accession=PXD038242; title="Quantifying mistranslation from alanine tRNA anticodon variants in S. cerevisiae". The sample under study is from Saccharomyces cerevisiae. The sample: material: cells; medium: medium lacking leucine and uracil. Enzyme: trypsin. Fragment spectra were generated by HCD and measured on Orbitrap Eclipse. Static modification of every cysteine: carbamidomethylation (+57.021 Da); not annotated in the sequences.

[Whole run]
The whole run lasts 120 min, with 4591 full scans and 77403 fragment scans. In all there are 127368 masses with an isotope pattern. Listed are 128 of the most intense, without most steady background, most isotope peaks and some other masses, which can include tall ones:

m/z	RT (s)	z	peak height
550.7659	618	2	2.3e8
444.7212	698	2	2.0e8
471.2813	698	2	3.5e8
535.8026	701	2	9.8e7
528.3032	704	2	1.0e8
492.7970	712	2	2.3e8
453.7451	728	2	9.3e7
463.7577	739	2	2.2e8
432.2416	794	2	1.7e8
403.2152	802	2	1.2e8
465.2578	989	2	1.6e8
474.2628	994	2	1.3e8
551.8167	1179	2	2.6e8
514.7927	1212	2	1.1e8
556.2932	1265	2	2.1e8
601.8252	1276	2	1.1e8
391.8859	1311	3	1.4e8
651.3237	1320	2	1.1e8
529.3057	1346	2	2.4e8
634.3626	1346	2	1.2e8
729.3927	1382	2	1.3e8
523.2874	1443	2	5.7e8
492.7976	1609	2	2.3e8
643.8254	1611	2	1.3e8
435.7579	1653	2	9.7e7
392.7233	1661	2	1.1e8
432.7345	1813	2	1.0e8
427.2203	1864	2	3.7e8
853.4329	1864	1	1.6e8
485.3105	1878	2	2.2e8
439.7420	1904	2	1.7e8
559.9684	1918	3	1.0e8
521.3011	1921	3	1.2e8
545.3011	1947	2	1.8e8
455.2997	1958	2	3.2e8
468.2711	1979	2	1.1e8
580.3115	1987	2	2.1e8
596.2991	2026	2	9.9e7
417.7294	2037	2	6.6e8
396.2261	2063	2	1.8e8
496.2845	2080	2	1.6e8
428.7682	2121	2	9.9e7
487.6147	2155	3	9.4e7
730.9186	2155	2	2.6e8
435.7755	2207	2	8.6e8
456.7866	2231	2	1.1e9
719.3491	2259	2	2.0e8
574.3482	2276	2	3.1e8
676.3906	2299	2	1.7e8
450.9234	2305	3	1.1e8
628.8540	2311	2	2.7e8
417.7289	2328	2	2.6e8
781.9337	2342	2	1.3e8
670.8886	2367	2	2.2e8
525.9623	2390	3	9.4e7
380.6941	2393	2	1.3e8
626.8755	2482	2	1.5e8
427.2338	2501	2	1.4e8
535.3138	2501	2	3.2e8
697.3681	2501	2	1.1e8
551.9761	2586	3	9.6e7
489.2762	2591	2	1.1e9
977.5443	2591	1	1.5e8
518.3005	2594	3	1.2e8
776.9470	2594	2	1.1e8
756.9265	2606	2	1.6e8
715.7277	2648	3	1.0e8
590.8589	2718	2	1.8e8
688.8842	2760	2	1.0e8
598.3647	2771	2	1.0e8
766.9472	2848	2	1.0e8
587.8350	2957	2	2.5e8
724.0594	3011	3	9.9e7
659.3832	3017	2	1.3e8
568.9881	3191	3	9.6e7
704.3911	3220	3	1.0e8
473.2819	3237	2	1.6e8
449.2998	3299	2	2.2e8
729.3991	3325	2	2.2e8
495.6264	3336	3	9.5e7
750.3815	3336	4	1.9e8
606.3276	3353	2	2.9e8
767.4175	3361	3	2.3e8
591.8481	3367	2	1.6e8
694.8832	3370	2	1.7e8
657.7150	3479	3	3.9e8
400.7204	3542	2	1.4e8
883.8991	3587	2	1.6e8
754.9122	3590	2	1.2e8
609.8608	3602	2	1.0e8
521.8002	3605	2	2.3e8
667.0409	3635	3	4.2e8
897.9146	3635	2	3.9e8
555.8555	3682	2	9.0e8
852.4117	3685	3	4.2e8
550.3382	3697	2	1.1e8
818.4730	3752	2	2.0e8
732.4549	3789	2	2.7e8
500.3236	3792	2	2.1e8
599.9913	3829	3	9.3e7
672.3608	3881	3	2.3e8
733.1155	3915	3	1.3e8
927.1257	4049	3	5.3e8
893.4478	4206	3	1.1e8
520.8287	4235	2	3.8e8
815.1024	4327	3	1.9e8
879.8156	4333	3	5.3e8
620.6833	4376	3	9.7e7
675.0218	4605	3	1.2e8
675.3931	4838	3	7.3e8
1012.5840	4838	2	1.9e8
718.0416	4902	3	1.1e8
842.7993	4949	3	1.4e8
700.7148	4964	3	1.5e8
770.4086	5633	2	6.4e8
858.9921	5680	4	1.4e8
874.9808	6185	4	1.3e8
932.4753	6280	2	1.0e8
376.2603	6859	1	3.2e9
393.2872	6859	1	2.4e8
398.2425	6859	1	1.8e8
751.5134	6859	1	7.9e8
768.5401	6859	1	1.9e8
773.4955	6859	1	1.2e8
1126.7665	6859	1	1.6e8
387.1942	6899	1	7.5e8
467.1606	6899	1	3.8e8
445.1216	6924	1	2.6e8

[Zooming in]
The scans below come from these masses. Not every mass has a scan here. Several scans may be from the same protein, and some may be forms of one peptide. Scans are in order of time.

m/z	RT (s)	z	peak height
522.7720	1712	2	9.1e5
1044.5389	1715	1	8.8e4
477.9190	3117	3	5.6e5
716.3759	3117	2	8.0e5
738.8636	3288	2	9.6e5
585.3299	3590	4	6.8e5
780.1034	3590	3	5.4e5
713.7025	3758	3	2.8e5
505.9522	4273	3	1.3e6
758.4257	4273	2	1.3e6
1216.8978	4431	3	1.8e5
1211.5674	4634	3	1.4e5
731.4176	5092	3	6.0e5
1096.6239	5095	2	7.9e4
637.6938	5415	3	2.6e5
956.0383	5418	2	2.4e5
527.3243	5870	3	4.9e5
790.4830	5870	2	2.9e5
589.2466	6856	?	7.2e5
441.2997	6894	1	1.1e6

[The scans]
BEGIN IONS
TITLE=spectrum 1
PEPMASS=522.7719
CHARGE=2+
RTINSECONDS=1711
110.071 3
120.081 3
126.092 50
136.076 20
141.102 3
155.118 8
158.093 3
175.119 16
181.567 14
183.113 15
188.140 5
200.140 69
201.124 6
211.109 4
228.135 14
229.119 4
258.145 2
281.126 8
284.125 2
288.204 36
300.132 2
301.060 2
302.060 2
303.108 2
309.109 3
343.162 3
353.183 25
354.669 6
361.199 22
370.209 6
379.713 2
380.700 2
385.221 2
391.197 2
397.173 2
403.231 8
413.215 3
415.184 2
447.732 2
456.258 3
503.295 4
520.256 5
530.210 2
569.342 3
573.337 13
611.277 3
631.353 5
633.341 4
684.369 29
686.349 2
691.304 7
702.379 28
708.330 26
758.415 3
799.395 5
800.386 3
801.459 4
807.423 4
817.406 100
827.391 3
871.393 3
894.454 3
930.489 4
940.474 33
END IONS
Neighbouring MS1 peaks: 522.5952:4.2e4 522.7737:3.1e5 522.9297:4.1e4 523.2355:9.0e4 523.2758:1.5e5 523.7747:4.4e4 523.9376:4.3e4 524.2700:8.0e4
Annotation: 175.119 y1+ +R; 288.204 y2+ +L; 403.231 y3+ +D; 573.337 y4+ +K[Acetyl]; 702.379 y5+ +E; 817.406 y6+ +D; 930.489 y7+ +L; 228.135 b2+ +NL; 343.162 b3+ +D; 158.093 y1-NH3+; 385.221 y3-H2O+; 684.369 y5-H2O+; 799.395 y6-H2O+; 800.386 y6-NH3+; 211.109 b2-NH3+; 200.140 a2+; 201.124 int(LD-CO); 229.119 int(LD); 397.173 int(DEK[Acetyl]-H2O); 415.184 int(DEK[Acetyl]); 530.210 int(DEK[Acetyl]D); 126.092 imm(K(ac)-NH3)
First choice: NLDEK[Acetyl]DLR
Certainty: secure
Also possible: none in contention
Source protein: Poly(A) polymerase (PAP1, P29468)

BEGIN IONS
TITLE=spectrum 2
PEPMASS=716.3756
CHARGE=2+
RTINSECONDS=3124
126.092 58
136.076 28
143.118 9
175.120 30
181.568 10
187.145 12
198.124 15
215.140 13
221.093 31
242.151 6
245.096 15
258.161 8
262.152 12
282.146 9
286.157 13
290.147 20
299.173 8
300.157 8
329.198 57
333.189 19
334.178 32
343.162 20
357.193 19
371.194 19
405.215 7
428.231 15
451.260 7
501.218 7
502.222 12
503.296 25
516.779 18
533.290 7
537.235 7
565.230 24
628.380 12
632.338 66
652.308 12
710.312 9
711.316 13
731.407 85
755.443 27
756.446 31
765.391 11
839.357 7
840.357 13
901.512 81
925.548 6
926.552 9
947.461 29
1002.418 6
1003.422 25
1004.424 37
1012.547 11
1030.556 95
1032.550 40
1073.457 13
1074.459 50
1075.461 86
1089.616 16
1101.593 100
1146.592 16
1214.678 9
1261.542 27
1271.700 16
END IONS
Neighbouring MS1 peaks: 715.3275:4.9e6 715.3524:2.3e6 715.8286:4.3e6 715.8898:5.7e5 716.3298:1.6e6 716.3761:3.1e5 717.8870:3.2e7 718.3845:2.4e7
Annotation: 175.120 y1+ +R; 290.147 y2+ +D; 652.308 y5+ +YAQ; 765.391 y6+ +I; 1032.550 y8+ +PK[Acetyl]; 516.779 y8++; 1146.592 y9+ +N; 286.157 b2+ +VW; 258.161 a2+; 126.092 imm(K(ac)-NH3); 136.076 imm(Y); 143.118 imm(K(ac))
First choice: VWNPK[Acetyl]IYAQDR
Certainty: probable
Also possible: none in contention
Source protein: Poly(A) polymerase (PAP1, P29468)

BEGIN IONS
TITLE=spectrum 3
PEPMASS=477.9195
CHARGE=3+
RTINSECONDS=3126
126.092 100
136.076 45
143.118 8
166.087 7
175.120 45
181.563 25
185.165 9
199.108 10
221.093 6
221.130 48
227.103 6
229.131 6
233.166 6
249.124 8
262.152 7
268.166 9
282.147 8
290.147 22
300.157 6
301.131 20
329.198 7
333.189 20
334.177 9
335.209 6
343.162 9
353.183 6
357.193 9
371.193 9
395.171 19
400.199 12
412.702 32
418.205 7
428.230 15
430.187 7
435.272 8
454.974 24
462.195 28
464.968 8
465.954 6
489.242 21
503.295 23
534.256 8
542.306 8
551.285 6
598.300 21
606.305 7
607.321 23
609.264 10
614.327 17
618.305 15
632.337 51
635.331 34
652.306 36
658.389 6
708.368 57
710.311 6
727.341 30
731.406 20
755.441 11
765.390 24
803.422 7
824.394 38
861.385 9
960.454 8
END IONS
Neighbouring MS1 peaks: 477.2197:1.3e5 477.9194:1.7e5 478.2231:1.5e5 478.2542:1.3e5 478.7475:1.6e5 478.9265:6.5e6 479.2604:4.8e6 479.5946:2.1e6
The same neutral mass as scan 2, at another charge and at about the same time. The peaks in common include scan 2's y1+, y2+, y5+ and y6+.
Annotation: 175.120 y1+ +R; 290.147 y2+ +D; 418.205 y3+ +Q; 489.242 y4+ +A; 652.306 y5+ +Y; 765.390 y6+ +I; 400.199 b3+ +VWN; 126.092 imm(K(ac)-NH3); 136.076 imm(Y); 143.118 imm(K(ac))
First choice: VWNPK[Acetyl]IYAQDR
Certainty: probable
Also possible: none in contention
Source protein: Poly(A) polymerase (PAP1, P29468)

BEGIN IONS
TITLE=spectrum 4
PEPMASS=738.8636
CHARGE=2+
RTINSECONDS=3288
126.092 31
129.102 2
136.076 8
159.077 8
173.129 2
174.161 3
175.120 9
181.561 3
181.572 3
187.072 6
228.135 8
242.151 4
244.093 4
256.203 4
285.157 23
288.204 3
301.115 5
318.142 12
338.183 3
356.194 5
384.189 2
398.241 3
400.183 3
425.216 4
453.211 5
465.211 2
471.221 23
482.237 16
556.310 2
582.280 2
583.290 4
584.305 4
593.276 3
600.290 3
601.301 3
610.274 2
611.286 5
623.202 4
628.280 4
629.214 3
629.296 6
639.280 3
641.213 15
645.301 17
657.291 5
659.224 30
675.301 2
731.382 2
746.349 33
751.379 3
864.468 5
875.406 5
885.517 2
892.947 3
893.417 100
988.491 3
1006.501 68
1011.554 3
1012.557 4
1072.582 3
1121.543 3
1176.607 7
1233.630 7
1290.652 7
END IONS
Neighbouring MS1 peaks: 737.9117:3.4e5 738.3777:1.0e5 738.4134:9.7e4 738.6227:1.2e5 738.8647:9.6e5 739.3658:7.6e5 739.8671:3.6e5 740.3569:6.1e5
Annotation: 175.120 y1+ +R; 338.183 y2+ +Y; 425.216 y3+ +S; 482.237 y4+ +G; 645.301 y5+ +Y; 746.349 y6+ +T; 893.417 y7+ +F; 1006.501 y8+ +I; 1176.607 y9+ +K[Acetyl]; 1233.630 y10+ +G; 1290.652 y11+ +G; 187.072 b2+ +DA; 244.093 b3+ +G; 301.115 b4+ +G; 471.221 b5+ +K[Acetyl]; 584.305 b6+ +I; 465.211 y4-NH3+; 628.280 y5-NH3+; 875.406 y7-H2O+; 988.491 y8-H2O+; 453.211 b5-H2O+; 159.077 a2+; 556.310 a6+; 228.135 int(GK[Acetyl]); 285.157 int(GGK[Acetyl]); 356.194 int(AGGK[Acetyl]); 398.241 int(GGK[Acetyl]I); 126.092 imm(K(ac)-NH3); 136.076 imm(Y)
First choice: DAGGK[Acetyl]IFTYGSYR
Certainty: secure
Also possible: none in contention
Source protein: Poly(A) polymerase (PAP1, P29468)

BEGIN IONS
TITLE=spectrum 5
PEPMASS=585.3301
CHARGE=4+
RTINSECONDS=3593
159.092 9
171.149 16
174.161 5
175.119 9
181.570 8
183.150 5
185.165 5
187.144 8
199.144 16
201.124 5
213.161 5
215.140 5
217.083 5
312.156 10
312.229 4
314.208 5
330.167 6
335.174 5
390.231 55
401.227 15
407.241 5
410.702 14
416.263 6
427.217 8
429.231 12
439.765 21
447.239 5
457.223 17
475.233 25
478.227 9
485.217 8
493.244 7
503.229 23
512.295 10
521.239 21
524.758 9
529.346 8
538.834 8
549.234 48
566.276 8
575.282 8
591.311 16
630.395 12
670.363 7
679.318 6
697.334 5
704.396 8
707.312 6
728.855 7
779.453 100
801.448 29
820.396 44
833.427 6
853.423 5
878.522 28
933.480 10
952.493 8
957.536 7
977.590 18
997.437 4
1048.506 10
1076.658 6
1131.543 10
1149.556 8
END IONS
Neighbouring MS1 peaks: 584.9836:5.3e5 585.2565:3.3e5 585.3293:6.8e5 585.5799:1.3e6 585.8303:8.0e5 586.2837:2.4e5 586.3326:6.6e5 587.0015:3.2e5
Annotation: 175.119 y1+ +R; 512.295 y4+ +HVT; 779.453 y6+ +PK[Acetyl]; 390.231 y6++; 878.522 y7+ +V; 439.765 y7++; 977.590 y8+ +V; 1076.658 y9+ +V; 538.834 y9++; 407.241 b4+; 820.396 b9+; 410.702 b9++; 933.480 b10+ +I; 1048.506 b11+ +D; 524.758 b11++; 1149.556 b12+ +T; 575.282 b12++; 957.536 y18-H2O++; 1131.543 b12-H2O+; 566.276 b12-H2O++; 171.149 int(VV-CO); 185.165 int(LV-CO); 187.144 int(TL-CO); 199.144 int(VV); 201.124 int(VT); 213.161 int(LV); 215.140 int(TL); 217.083 int(DT); 312.156 int(IDT-H2O); 312.229 int(LVV); 314.208 int(TLV); 330.167 int(IDT)
First choice: LGVHGPGSDIDTLVVVPK[Acetyl]HVTR
Certainty: secure
Also possible: none in contention
Source protein: Poly(A) polymerase (PAP1, P29468)

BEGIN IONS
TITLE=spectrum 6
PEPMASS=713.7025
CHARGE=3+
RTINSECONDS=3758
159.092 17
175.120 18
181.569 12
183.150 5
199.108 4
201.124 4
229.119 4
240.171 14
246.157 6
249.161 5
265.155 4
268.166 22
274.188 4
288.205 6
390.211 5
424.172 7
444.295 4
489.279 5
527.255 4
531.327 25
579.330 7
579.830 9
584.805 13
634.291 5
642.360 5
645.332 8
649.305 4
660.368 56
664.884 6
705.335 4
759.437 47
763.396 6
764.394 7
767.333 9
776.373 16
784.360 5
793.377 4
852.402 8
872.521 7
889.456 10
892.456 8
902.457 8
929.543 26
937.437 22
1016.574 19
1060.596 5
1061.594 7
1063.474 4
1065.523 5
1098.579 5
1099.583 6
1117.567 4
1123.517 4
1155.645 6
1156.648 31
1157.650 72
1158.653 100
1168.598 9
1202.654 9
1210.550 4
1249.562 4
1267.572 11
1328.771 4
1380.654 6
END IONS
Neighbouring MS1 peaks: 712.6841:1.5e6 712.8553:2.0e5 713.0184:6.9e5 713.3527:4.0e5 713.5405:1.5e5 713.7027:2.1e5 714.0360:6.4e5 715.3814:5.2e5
Annotation: 175.120 y1+ +R; 274.188 y2+ +V; 444.295 y3+ +K[Acetyl]; 531.327 y4+ +S; 660.368 y5+ +E; 759.437 y6+ +V; 872.521 y7+ +L; 929.543 y8+ +G; 1016.574 y9+ +S; 1202.654 y10+ +W; 767.333 b7+; 937.437 b8+ +K[Acetyl]; 1123.517 b9+ +W; 1210.550 b10+ +S; 1267.572 b11+ +G; 634.291 b11++; 1380.654 b12+ +L; 642.360 y5-H2O+; 1249.562 b11-H2O+; 159.092 imm(W)
First choice: GSDEQHLK[Acetyl]WSGLVESK[Acetyl]VR
Certainty: probable
Also possible: none in contention
Source protein: Poly(A) polymerase (PAP1, P29468)

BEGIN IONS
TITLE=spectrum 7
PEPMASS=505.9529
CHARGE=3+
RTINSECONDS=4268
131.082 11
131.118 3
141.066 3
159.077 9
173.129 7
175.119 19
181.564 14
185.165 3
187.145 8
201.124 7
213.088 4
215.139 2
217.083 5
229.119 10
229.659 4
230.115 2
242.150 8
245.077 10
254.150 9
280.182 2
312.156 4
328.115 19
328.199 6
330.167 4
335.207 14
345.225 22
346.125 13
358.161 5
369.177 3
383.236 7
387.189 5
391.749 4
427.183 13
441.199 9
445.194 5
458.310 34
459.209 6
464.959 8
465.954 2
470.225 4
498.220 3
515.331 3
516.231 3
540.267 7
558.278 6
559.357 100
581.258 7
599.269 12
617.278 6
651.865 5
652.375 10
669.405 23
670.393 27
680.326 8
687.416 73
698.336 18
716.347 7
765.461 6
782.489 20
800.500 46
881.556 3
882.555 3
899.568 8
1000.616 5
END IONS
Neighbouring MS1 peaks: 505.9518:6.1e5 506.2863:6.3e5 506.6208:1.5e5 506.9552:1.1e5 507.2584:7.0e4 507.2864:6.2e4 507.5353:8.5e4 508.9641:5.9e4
Annotation: 175.119 y1+ +R; 345.225 y2+ +K[Acetyl]; 458.310 y3+ +L; 229.659 y3++; 559.357 y4+ +T; 280.182 y4++; 687.416 y5+ +Q; 800.500 y6+ +L; 899.568 y7+ +V; 1000.616 y8+ +T; 159.077 b2+ +GT; 387.189 b4+ +LD; 516.231 b5+ +E; 617.278 b6+ +T; 716.347 b7+ +V; 328.199 y2-NH3+; 669.405 y5-H2O+; 670.393 y5-NH3+; 335.207 y5-H2O++; 782.489 y6-H2O+; 391.749 y6-H2O++; 881.556 y7-H2O+; 141.066 b2-H2O+; 254.150 b3-H2O+; 369.177 b4-H2O+; 498.220 b5-H2O+; 599.269 b6-H2O+; 698.336 b7-H2O+; 131.082 a2+; 173.129 int(TV-CO); 187.145 int(TL-CO); 201.124 int(TV); 215.139 int(TL); 217.083 int(DE-CO); 229.119 int(LD); 230.115 int(QT); 242.150 int(LQ); 245.077 int(DE); 312.156 int(TLD-H2O); 328.115 int(DET-H2O); 330.167 int(TLD); 346.125 int(DET); 358.161 int(LDE); 445.194 int(DETV); 459.209 int(TLDE); 882.555 y7-H2O+ isotope
First choice: GTLDETVLQTLK[Acetyl]R
Certainty: secure
Also possible: none in contention
Source protein: Protein YIP4 (YIP4, P53093)

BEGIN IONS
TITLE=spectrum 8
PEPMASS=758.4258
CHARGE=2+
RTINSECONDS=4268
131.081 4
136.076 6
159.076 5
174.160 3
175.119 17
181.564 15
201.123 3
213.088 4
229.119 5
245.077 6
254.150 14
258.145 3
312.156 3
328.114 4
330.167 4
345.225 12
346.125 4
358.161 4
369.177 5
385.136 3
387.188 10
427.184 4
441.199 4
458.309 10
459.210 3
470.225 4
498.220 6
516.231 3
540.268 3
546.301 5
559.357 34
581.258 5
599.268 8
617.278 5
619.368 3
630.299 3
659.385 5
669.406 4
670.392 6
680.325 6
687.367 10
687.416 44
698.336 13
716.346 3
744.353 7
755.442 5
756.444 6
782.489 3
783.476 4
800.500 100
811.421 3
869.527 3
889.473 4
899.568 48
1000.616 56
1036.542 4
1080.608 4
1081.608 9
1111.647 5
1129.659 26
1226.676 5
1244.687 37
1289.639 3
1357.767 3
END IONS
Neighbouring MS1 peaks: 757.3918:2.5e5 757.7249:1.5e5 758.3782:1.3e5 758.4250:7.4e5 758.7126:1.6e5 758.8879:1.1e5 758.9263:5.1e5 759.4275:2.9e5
Same neutral mass as scan 7, in a different charge state and at about the same time. Shared peaks include scan 7's y1+, y2+, y3+, y4+, y5+, y6+, y7+ and y8+.
Annotation: 175.119 y1+ +R; 345.225 y2+ +K[Acetyl]; 458.309 y3+ +L; 559.357 y4+ +T; 687.416 y5+ +Q; 800.500 y6+ +L; 899.568 y7+ +V; 1000.616 y8+ +T; 1129.659 y9+ +E; 1244.687 y10+ +D; 1357.767 y11+ +L; 159.076 b2+ +GT; 387.188 b4+ +LD; 516.231 b5+ +E; 617.278 b6+ +T; 716.346 b7+ +V; 669.406 y5-H2O+; 670.392 y5-NH3+; 782.489 y6-H2O+; 783.476 y6-NH3+; 1111.647 y9-H2O+; 1226.676 y10-H2O+; 254.150 b3-H2O+; 369.177 b4-H2O+; 498.220 b5-H2O+; 599.268 b6-H2O+; 698.336 b7-H2O+; 811.421 b8-H2O+; 131.081 a2+; 201.123 int(TV); 229.119 int(LD); 245.077 int(DE); 312.156 int(TLD-H2O); 328.114 int(DET-H2O); 330.167 int(TLD); 346.125 int(DET); 358.161 int(LDE); 459.210 int(TLDE)
First choice: GTLDETVLQTLK[Acetyl]R
Certainty: secure
Also possible: none in contention
Source protein: Protein YIP4 (YIP4, P53093)

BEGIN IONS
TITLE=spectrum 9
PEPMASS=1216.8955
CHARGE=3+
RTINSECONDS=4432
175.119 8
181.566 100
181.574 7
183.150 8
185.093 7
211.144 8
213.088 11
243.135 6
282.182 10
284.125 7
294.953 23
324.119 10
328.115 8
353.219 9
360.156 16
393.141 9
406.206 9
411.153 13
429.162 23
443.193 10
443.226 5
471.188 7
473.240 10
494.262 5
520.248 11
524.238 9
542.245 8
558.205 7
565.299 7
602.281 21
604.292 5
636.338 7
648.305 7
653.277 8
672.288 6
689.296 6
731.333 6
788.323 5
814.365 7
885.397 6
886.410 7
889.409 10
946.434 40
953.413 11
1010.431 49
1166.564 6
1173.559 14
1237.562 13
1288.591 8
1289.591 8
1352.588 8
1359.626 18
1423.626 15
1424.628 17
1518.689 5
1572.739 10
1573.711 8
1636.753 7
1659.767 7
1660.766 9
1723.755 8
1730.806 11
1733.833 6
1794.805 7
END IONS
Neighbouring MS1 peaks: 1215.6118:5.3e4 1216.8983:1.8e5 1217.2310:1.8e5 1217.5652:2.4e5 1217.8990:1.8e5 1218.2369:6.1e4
Annotation: 175.119 y1+ +R; 406.206 y4+ +SGS; 520.248 y5+ +N; 648.305 y6+ +Q; 953.413 y9+ +GTM[Oxidation]; 1010.431 y10+ +G; 1237.562 y12+ +NI; 1352.588 y13+ +D; 1423.626 y14+ +A; 1723.755 y18+; 1794.805 y19+ +A; 689.296 b6+; 889.409 y9-CH4SO+; 946.434 y10-CH4SO+; 1173.559 y12-CH4SO+; 1288.591 y13-CH4SO+; 1359.626 y14-CH4SO+; 1572.739 y17-CH4SO+; 1659.767 y18-CH4SO+; 1730.806 y19-CH4SO+; 328.115 b3-H2O+; 429.162 b4-H2O+; 542.245 b5-H2O+; 282.182 int(APL); 284.125 int(PDA); 353.219 int(APLA); 360.156 int(PDF); 473.240 int(PDFI); 494.262 int(PDAPL); 565.299 int(PDAPLA); 602.281 int(PDFIE); 1289.591 y13-CH4SO+ isotope; 1424.628 y14+ isotope; 1660.766 y18-CH4SO+ isotope
First choice: EDTTIEPDFIEPDAPLAASGGVADNIGGTM[Oxidation]QNSGSR
Certainty: probable
Also possible: none in contention
Source protein: Protein YIP4 (YIP4, P53093)

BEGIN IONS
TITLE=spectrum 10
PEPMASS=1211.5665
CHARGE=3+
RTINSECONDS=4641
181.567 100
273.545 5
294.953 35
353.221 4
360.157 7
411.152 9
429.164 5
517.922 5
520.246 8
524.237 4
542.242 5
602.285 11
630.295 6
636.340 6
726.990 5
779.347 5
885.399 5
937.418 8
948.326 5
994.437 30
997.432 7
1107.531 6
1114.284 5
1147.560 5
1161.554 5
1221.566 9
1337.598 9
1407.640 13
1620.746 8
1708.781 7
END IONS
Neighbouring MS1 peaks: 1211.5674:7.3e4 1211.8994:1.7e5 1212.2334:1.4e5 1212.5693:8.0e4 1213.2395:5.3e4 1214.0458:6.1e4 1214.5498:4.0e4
Against scan 9, this peptide measures about 15.99 Da lighter. Recurring here: that scan's y5+. Shifted by that mass: that scan's y9+ to 937.418, y10+ to 994.437, y12+ to 1221.566, y14+ to 1407.640.
Annotation: 520.246 y5+; 779.347 y7+ +MQ; 937.418 y9+ +GT; 994.437 y10+ +G; 1107.531 y11+ +I; 1221.566 y12+ +N; 1407.640 y14+ +AD; 1620.746 y17+ +GGV; 630.295 y6-H2O+; 602.285 y12-H2O++; 429.164 b4-H2O+; 542.242 b5-H2O+; 353.221 int(APLA); 360.157 int(PDF)
First choice: EDTTIEPDFIEPDAPLAASGGVADNIGGTMQNSGSR
Certainty: probable
Also possible: none in contention
Source protein: Protein YIP4 (YIP4, P53093)

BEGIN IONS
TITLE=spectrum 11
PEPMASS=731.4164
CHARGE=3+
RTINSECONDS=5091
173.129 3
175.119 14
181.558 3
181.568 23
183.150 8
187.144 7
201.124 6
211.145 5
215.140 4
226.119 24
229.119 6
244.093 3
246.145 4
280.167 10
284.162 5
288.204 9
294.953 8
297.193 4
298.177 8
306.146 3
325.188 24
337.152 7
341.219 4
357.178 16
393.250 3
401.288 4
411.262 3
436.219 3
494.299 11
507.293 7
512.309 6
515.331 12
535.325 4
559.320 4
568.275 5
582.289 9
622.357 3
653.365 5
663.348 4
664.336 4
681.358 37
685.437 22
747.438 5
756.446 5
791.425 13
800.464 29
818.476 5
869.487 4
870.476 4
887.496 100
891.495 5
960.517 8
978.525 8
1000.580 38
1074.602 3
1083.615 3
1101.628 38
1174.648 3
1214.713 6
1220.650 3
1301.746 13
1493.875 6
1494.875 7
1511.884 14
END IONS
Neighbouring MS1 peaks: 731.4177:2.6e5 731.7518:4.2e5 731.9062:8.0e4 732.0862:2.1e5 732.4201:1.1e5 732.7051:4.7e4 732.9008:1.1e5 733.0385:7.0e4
Annotation: 175.119 y1+ +R; 288.204 y2+ +L; 401.288 y3+ +L; 515.331 y4+ +N; 685.437 y5+ +K[Acetyl]; 800.464 y6+ +D; 887.496 y7+ +S; 1000.580 y8+ +L; 1101.628 y9+ +T; 1214.713 y10+ +L; 1301.746 y11+ +S; 1511.884 y13+ +PL; 756.446 y13++; 229.119 b2+ +LD; 357.178 b3+ +Q; 582.289 b5+ +PQ; 681.358 b6+ +V; 891.495 b8+ +PL; 978.525 b9+ +S; 869.487 y7-H2O+; 870.476 y7-NH3+; 1083.615 y9-H2O+; 1493.875 y13-H2O+; 747.438 y13-H2O++; 436.219 b4-H2O+; 663.348 b6-H2O+; 664.336 b6-NH3+; 960.517 b9-H2O+; 1174.648 b11-H2O+; 201.124 a2+; 653.365 a6+; 183.150 int(PL-CO); 187.144 int(LT-CO); 211.145 int(PL); 215.140 int(LT); 226.119 int(QP); 244.093 int(DQ); 280.167 int(PLS-H2O); 298.177 int(PLS); 325.188 int(PQV); 341.219 int(NLL); 411.262 int(PLSL); 512.309 int(PLSLT); 535.325 int(PQVPL); 622.357 int(PQVPLS); 1494.875 y13-H2O+ isotope
First choice: LDQPQVPLSLTLSDK[Acetyl]NLLR
Certainty: secure
Also possible: none in contention
Source protein: Poly(A) polymerase (PAP1, P29468)

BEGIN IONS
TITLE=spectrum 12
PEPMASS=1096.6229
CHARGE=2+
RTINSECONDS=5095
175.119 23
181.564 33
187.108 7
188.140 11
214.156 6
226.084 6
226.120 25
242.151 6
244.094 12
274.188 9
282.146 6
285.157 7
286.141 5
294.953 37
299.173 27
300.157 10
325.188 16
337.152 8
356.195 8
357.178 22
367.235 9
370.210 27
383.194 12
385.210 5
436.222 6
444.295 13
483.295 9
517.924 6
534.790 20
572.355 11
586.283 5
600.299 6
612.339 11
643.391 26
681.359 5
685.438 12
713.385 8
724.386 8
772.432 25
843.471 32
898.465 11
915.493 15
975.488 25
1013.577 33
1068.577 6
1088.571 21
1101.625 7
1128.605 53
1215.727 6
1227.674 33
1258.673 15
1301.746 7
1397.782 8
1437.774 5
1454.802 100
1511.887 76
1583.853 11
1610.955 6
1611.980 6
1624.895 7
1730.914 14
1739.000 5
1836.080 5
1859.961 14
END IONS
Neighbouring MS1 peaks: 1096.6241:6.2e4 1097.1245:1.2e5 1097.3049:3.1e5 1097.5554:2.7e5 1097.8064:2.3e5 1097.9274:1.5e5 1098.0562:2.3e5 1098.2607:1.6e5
Same neutral mass as scan 11, in a different charge state and at about the same time. Recurring here: that scan's b3+, b6+, y1+, y5+, y9+, y11+ and y13+.
Annotation: 175.119 y1+ +R; 685.438 y5+; 1101.625 y9+; 1301.746 y11+ +SL; 1511.887 y13+ +PL; 1610.955 y14+ +V; 1739.000 y15+ +Q; 1836.080 y16+ +P; 357.178 b3+ +LDQ; 681.359 b6+ +PQV; 436.222 b4-H2O+
First choice: LDQPQVPLSLTLSDK[Acetyl]NLLR
Certainty: probable
Also possible: none in contention
Source protein: Poly(A) polymerase (PAP1, P29468)

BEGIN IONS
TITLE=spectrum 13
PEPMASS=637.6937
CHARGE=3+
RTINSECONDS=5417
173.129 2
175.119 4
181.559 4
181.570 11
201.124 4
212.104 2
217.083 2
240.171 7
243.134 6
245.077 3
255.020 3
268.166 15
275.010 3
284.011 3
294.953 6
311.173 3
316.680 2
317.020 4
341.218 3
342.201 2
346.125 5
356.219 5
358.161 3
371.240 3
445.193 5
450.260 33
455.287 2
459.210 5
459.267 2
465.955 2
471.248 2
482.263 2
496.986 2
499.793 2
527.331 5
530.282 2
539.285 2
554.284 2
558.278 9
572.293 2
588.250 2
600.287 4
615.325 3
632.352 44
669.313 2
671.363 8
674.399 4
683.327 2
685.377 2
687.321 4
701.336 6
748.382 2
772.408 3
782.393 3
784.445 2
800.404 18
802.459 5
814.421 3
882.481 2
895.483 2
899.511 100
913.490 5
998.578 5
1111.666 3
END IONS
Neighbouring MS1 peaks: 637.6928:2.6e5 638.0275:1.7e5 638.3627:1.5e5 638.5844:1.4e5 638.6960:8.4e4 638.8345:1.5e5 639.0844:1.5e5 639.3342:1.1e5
Annotation: 175.119 y1+ +R; 632.352 y5+; 316.680 y5++; 802.459 y6+ +K[Acetyl]; 899.511 y7+ +P; 450.260 y7++; 998.578 y8+ +V; 499.793 y8++; 1111.666 y9+ +L; 201.124 b2+ +VT; 445.193 b4+ +DE; 558.278 b5+ +I; 671.363 b6+ +L; 800.404 b7+ +E; 913.490 b8+ +L; 615.325 y5-NH3+; 882.481 y7-NH3+; 782.393 b7-H2O+; 895.483 b8-H2O+; 173.129 a2+; 530.282 a5+; 772.408 a7+; 212.104 int(PN); 217.083 int(TD); 240.171 int(PK[Acetyl]-CO); 243.134 int(EI); 245.077 int(DE); 268.166 int(PK[Acetyl]); 311.173 int(PNV); 342.201 int(ELV); 346.125 int(TDE); 356.219 int(EIL); 358.161 int(DEI); 455.287 int(LELV); 459.210 int(TDEI); 471.248 int(DEIL)
First choice: VTDEILELVPK[Acetyl]PNVFR
Certainty: secure
Also possible: none in contention
Source protein: Poly(A) polymerase (PAP1, P29468)

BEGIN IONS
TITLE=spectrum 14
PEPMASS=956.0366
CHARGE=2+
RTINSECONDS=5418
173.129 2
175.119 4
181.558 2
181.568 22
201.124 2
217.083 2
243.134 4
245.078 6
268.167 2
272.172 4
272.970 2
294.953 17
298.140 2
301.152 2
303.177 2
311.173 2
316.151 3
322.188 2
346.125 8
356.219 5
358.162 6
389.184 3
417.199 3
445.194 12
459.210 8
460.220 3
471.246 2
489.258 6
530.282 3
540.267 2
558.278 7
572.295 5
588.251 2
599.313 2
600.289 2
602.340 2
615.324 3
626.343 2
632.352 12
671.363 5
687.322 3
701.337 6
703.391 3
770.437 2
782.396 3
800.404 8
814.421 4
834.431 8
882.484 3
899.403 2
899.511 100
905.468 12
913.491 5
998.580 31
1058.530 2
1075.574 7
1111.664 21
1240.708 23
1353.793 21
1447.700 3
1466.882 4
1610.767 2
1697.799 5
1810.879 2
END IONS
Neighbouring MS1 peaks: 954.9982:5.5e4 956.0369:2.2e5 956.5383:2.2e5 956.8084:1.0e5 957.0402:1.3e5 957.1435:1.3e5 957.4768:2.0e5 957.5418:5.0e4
The same neutral mass as scan 13, in a different charge state and at about the same time. The peaks in common include that scan's b6+, b7+, b8+, y1+, y5+, y7+, y8+ and y9+.
Annotation: 175.119 y1+ +R; 322.188 y2+ +F; 632.352 y5+ +PNV; 899.511 y7+ +PK[Acetyl]; 998.580 y8+ +V; 1111.664 y9+ +L; 1240.708 y10+ +E; 1353.793 y11+ +L; 1466.882 y12+ +I; 201.124 b2+ +VT; 316.151 b3+ +D; 445.194 b4+ +E; 558.278 b5+ +I; 671.363 b6+ +L; 800.404 b7+ +E; 913.491 b8+ +L; 615.324 y5-NH3+; 882.484 y7-NH3+; 298.140 b3-H2O+; 540.267 b5-H2O+; 782.396 b7-H2O+; 173.129 a2+; 417.199 a4+; 530.282 a5+; 217.083 int(TD); 243.134 int(EI); 245.078 int(DE); 268.167 int(PK[Acetyl]); 311.173 int(PNV); 346.125 int(TDE); 356.219 int(EIL); 358.162 int(DEI); 459.210 int(TDEI); 471.246 int(DEIL)
First choice: VTDEILELVPK[Acetyl]PNVFR
Certainty: secure
Also possible: none in contention
Source protein: Poly(A) polymerase (PAP1, P29468)

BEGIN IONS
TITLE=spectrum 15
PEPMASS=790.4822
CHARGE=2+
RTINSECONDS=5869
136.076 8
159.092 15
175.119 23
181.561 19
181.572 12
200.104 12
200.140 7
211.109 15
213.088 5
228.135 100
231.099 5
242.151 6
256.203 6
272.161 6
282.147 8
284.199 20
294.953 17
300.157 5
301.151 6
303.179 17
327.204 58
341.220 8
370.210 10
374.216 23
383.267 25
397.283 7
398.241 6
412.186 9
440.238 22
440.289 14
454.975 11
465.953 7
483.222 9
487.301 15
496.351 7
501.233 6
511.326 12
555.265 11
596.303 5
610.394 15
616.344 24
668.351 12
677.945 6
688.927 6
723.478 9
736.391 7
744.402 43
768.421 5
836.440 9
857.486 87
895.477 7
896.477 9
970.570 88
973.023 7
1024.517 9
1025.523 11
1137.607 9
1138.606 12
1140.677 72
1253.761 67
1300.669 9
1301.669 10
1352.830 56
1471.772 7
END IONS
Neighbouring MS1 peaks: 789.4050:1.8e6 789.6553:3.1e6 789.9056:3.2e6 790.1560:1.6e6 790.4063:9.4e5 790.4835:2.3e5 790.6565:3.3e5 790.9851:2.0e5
Annotation: 175.119 y1+ +R; 303.179 y2+ +Q; 374.216 y3+ +A; 487.301 y4+ +L; 616.344 y5+ +E; 744.402 y6+ +Q; 857.486 y7+ +L; 970.570 y8+ +I; 1140.677 y9+ +K[Acetyl]; 1253.761 y10+ +L; 1352.830 y11+ +V; 228.135 b2+ +VQ; 327.204 b3+ +V; 440.289 b4+ +L; 610.394 b5+ +K[Acetyl]; 723.478 b6+ +I; 211.109 b2-NH3+; 200.140 a2+; 200.104 int(AQ); 242.151 int(LQ); 256.203 int(LK[Acetyl]-CO); 284.199 int(LK[Acetyl]); 341.220 int(QVL); 383.267 int(VLK[Acetyl]); 397.283 int(LK[Acetyl]I); 496.351 int(VLK[Acetyl]I); 511.326 int(QVLK[Acetyl])
First choice: VQVLK[Acetyl]ILQELAQR
Certainty: secure
Also possible: none in contention
Source protein: Poly(A) polymerase (PAP1, P29468)

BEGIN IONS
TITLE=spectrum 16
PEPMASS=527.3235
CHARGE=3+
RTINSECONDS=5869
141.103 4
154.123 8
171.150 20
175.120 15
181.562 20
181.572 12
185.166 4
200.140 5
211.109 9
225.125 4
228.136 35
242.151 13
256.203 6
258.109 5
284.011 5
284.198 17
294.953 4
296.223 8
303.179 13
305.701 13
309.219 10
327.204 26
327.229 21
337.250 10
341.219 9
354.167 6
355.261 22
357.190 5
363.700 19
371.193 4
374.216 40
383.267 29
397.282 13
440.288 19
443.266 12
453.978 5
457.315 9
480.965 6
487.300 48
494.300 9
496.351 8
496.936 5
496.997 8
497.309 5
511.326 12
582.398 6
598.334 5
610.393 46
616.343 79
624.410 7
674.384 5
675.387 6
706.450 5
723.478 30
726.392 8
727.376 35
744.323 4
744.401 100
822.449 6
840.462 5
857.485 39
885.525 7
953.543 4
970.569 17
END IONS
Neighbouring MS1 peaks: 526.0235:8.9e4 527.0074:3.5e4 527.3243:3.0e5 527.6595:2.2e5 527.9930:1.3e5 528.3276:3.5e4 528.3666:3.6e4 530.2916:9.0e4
Same neutral mass as scan 15, in a different charge state and at about the same time. The peaks in common include scan 15's y1+, y2+, y3+, y4+, y5+, y6+, y7+ and y8+.
Annotation: 175.120 y1+ +R; 303.179 y2+ +Q; 374.216 y3+ +A; 487.300 y4+ +L; 616.343 y5+ +E; 744.401 y6+ +Q; 857.485 y7+ +L; 970.569 y8+ +I; 494.300 y12+++; 228.136 b2+ +VQ; 327.204 b3+ +V; 440.288 b4+ +L; 610.393 b5+ +K[Acetyl]; 305.701 b5++; 723.478 b6+ +I; 357.190 y3-NH3+; 598.334 y5-H2O+; 726.392 y6-H2O+; 727.376 y6-NH3+; 363.700 y6-H2O++; 840.462 y7-NH3+; 953.543 y8-NH3+; 211.109 b2-NH3+; 706.450 b6-NH3+; 200.140 a2+; 582.398 a5+; 242.151 int(LQ); 256.203 int(LK[Acetyl]-CO); 258.109 int(QE); 284.198 int(LK[Acetyl]); 341.219 int(QVL); 371.193 int(LQE); 383.267 int(VLK[Acetyl]); 397.282 int(LK[Acetyl]I); 496.351 int(VLK[Acetyl]I); 511.326 int(QVLK[Acetyl])
First choice: VQVLK[Acetyl]ILQELAQR
Certainty: secure
Also possible: none in contention
Source protein: Poly(A) polymerase (PAP1, P29468)

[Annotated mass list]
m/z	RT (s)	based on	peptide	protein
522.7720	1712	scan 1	NLDEK[Acetyl]DLR	PAP1
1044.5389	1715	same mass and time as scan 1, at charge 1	NLDEK[Acetyl]DLR	PAP1
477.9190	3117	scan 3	VWNPK[Acetyl]IYAQDR	PAP1
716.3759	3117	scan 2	VWNPK[Acetyl]IYAQDR	PAP1
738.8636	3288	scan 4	DAGGK[Acetyl]IFTYGSYR	PAP1
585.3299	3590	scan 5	LGVHGPGSDIDTLVVVPK[Acetyl]HVTR	PAP1
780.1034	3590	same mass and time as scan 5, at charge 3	LGVHGPGSDIDTLVVVPK[Acetyl]HVTR	PAP1
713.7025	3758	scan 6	GSDEQHLK[Acetyl]WSGLVESK[Acetyl]VR	PAP1
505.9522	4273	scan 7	GTLDETVLQTLK[Acetyl]R	YIP4
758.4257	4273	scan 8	GTLDETVLQTLK[Acetyl]R	YIP4
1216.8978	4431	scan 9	EDTTIEPDFIEPDAPLAASGGVADNIGGTM[Oxidation]QNSGSR	YIP4
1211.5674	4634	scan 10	EDTTIEPDFIEPDAPLAASGGVADNIGGTMQNSGSR	YIP4
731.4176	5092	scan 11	LDQPQVPLSLTLSDK[Acetyl]NLLR	PAP1
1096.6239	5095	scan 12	LDQPQVPLSLTLSDK[Acetyl]NLLR	PAP1
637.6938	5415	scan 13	VTDEILELVPK[Acetyl]PNVFR	PAP1
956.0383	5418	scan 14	VTDEILELVPK[Acetyl]PNVFR	PAP1
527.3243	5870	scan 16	VQVLK[Acetyl]ILQELAQR	PAP1
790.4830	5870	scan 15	VQVLK[Acetyl]ILQELAQR	PAP1
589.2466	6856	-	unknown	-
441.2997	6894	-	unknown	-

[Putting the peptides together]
- Scans 1, 2, 3, 4, 5, 6, 11, 12, 13, 14, 15 and 16: 8 peptides of Poly(A) polymerase (PAP1, P29468). These scans cover residues 49-61, 79-113, 160-186, 193-208, 286-296 and 370-387 of its 568 residues.
- Scans 7, 8, 9 and 10: 2 peptides of Protein YIP4 (YIP4, P53093). These scans cover residues 6-54 of its 235 residues.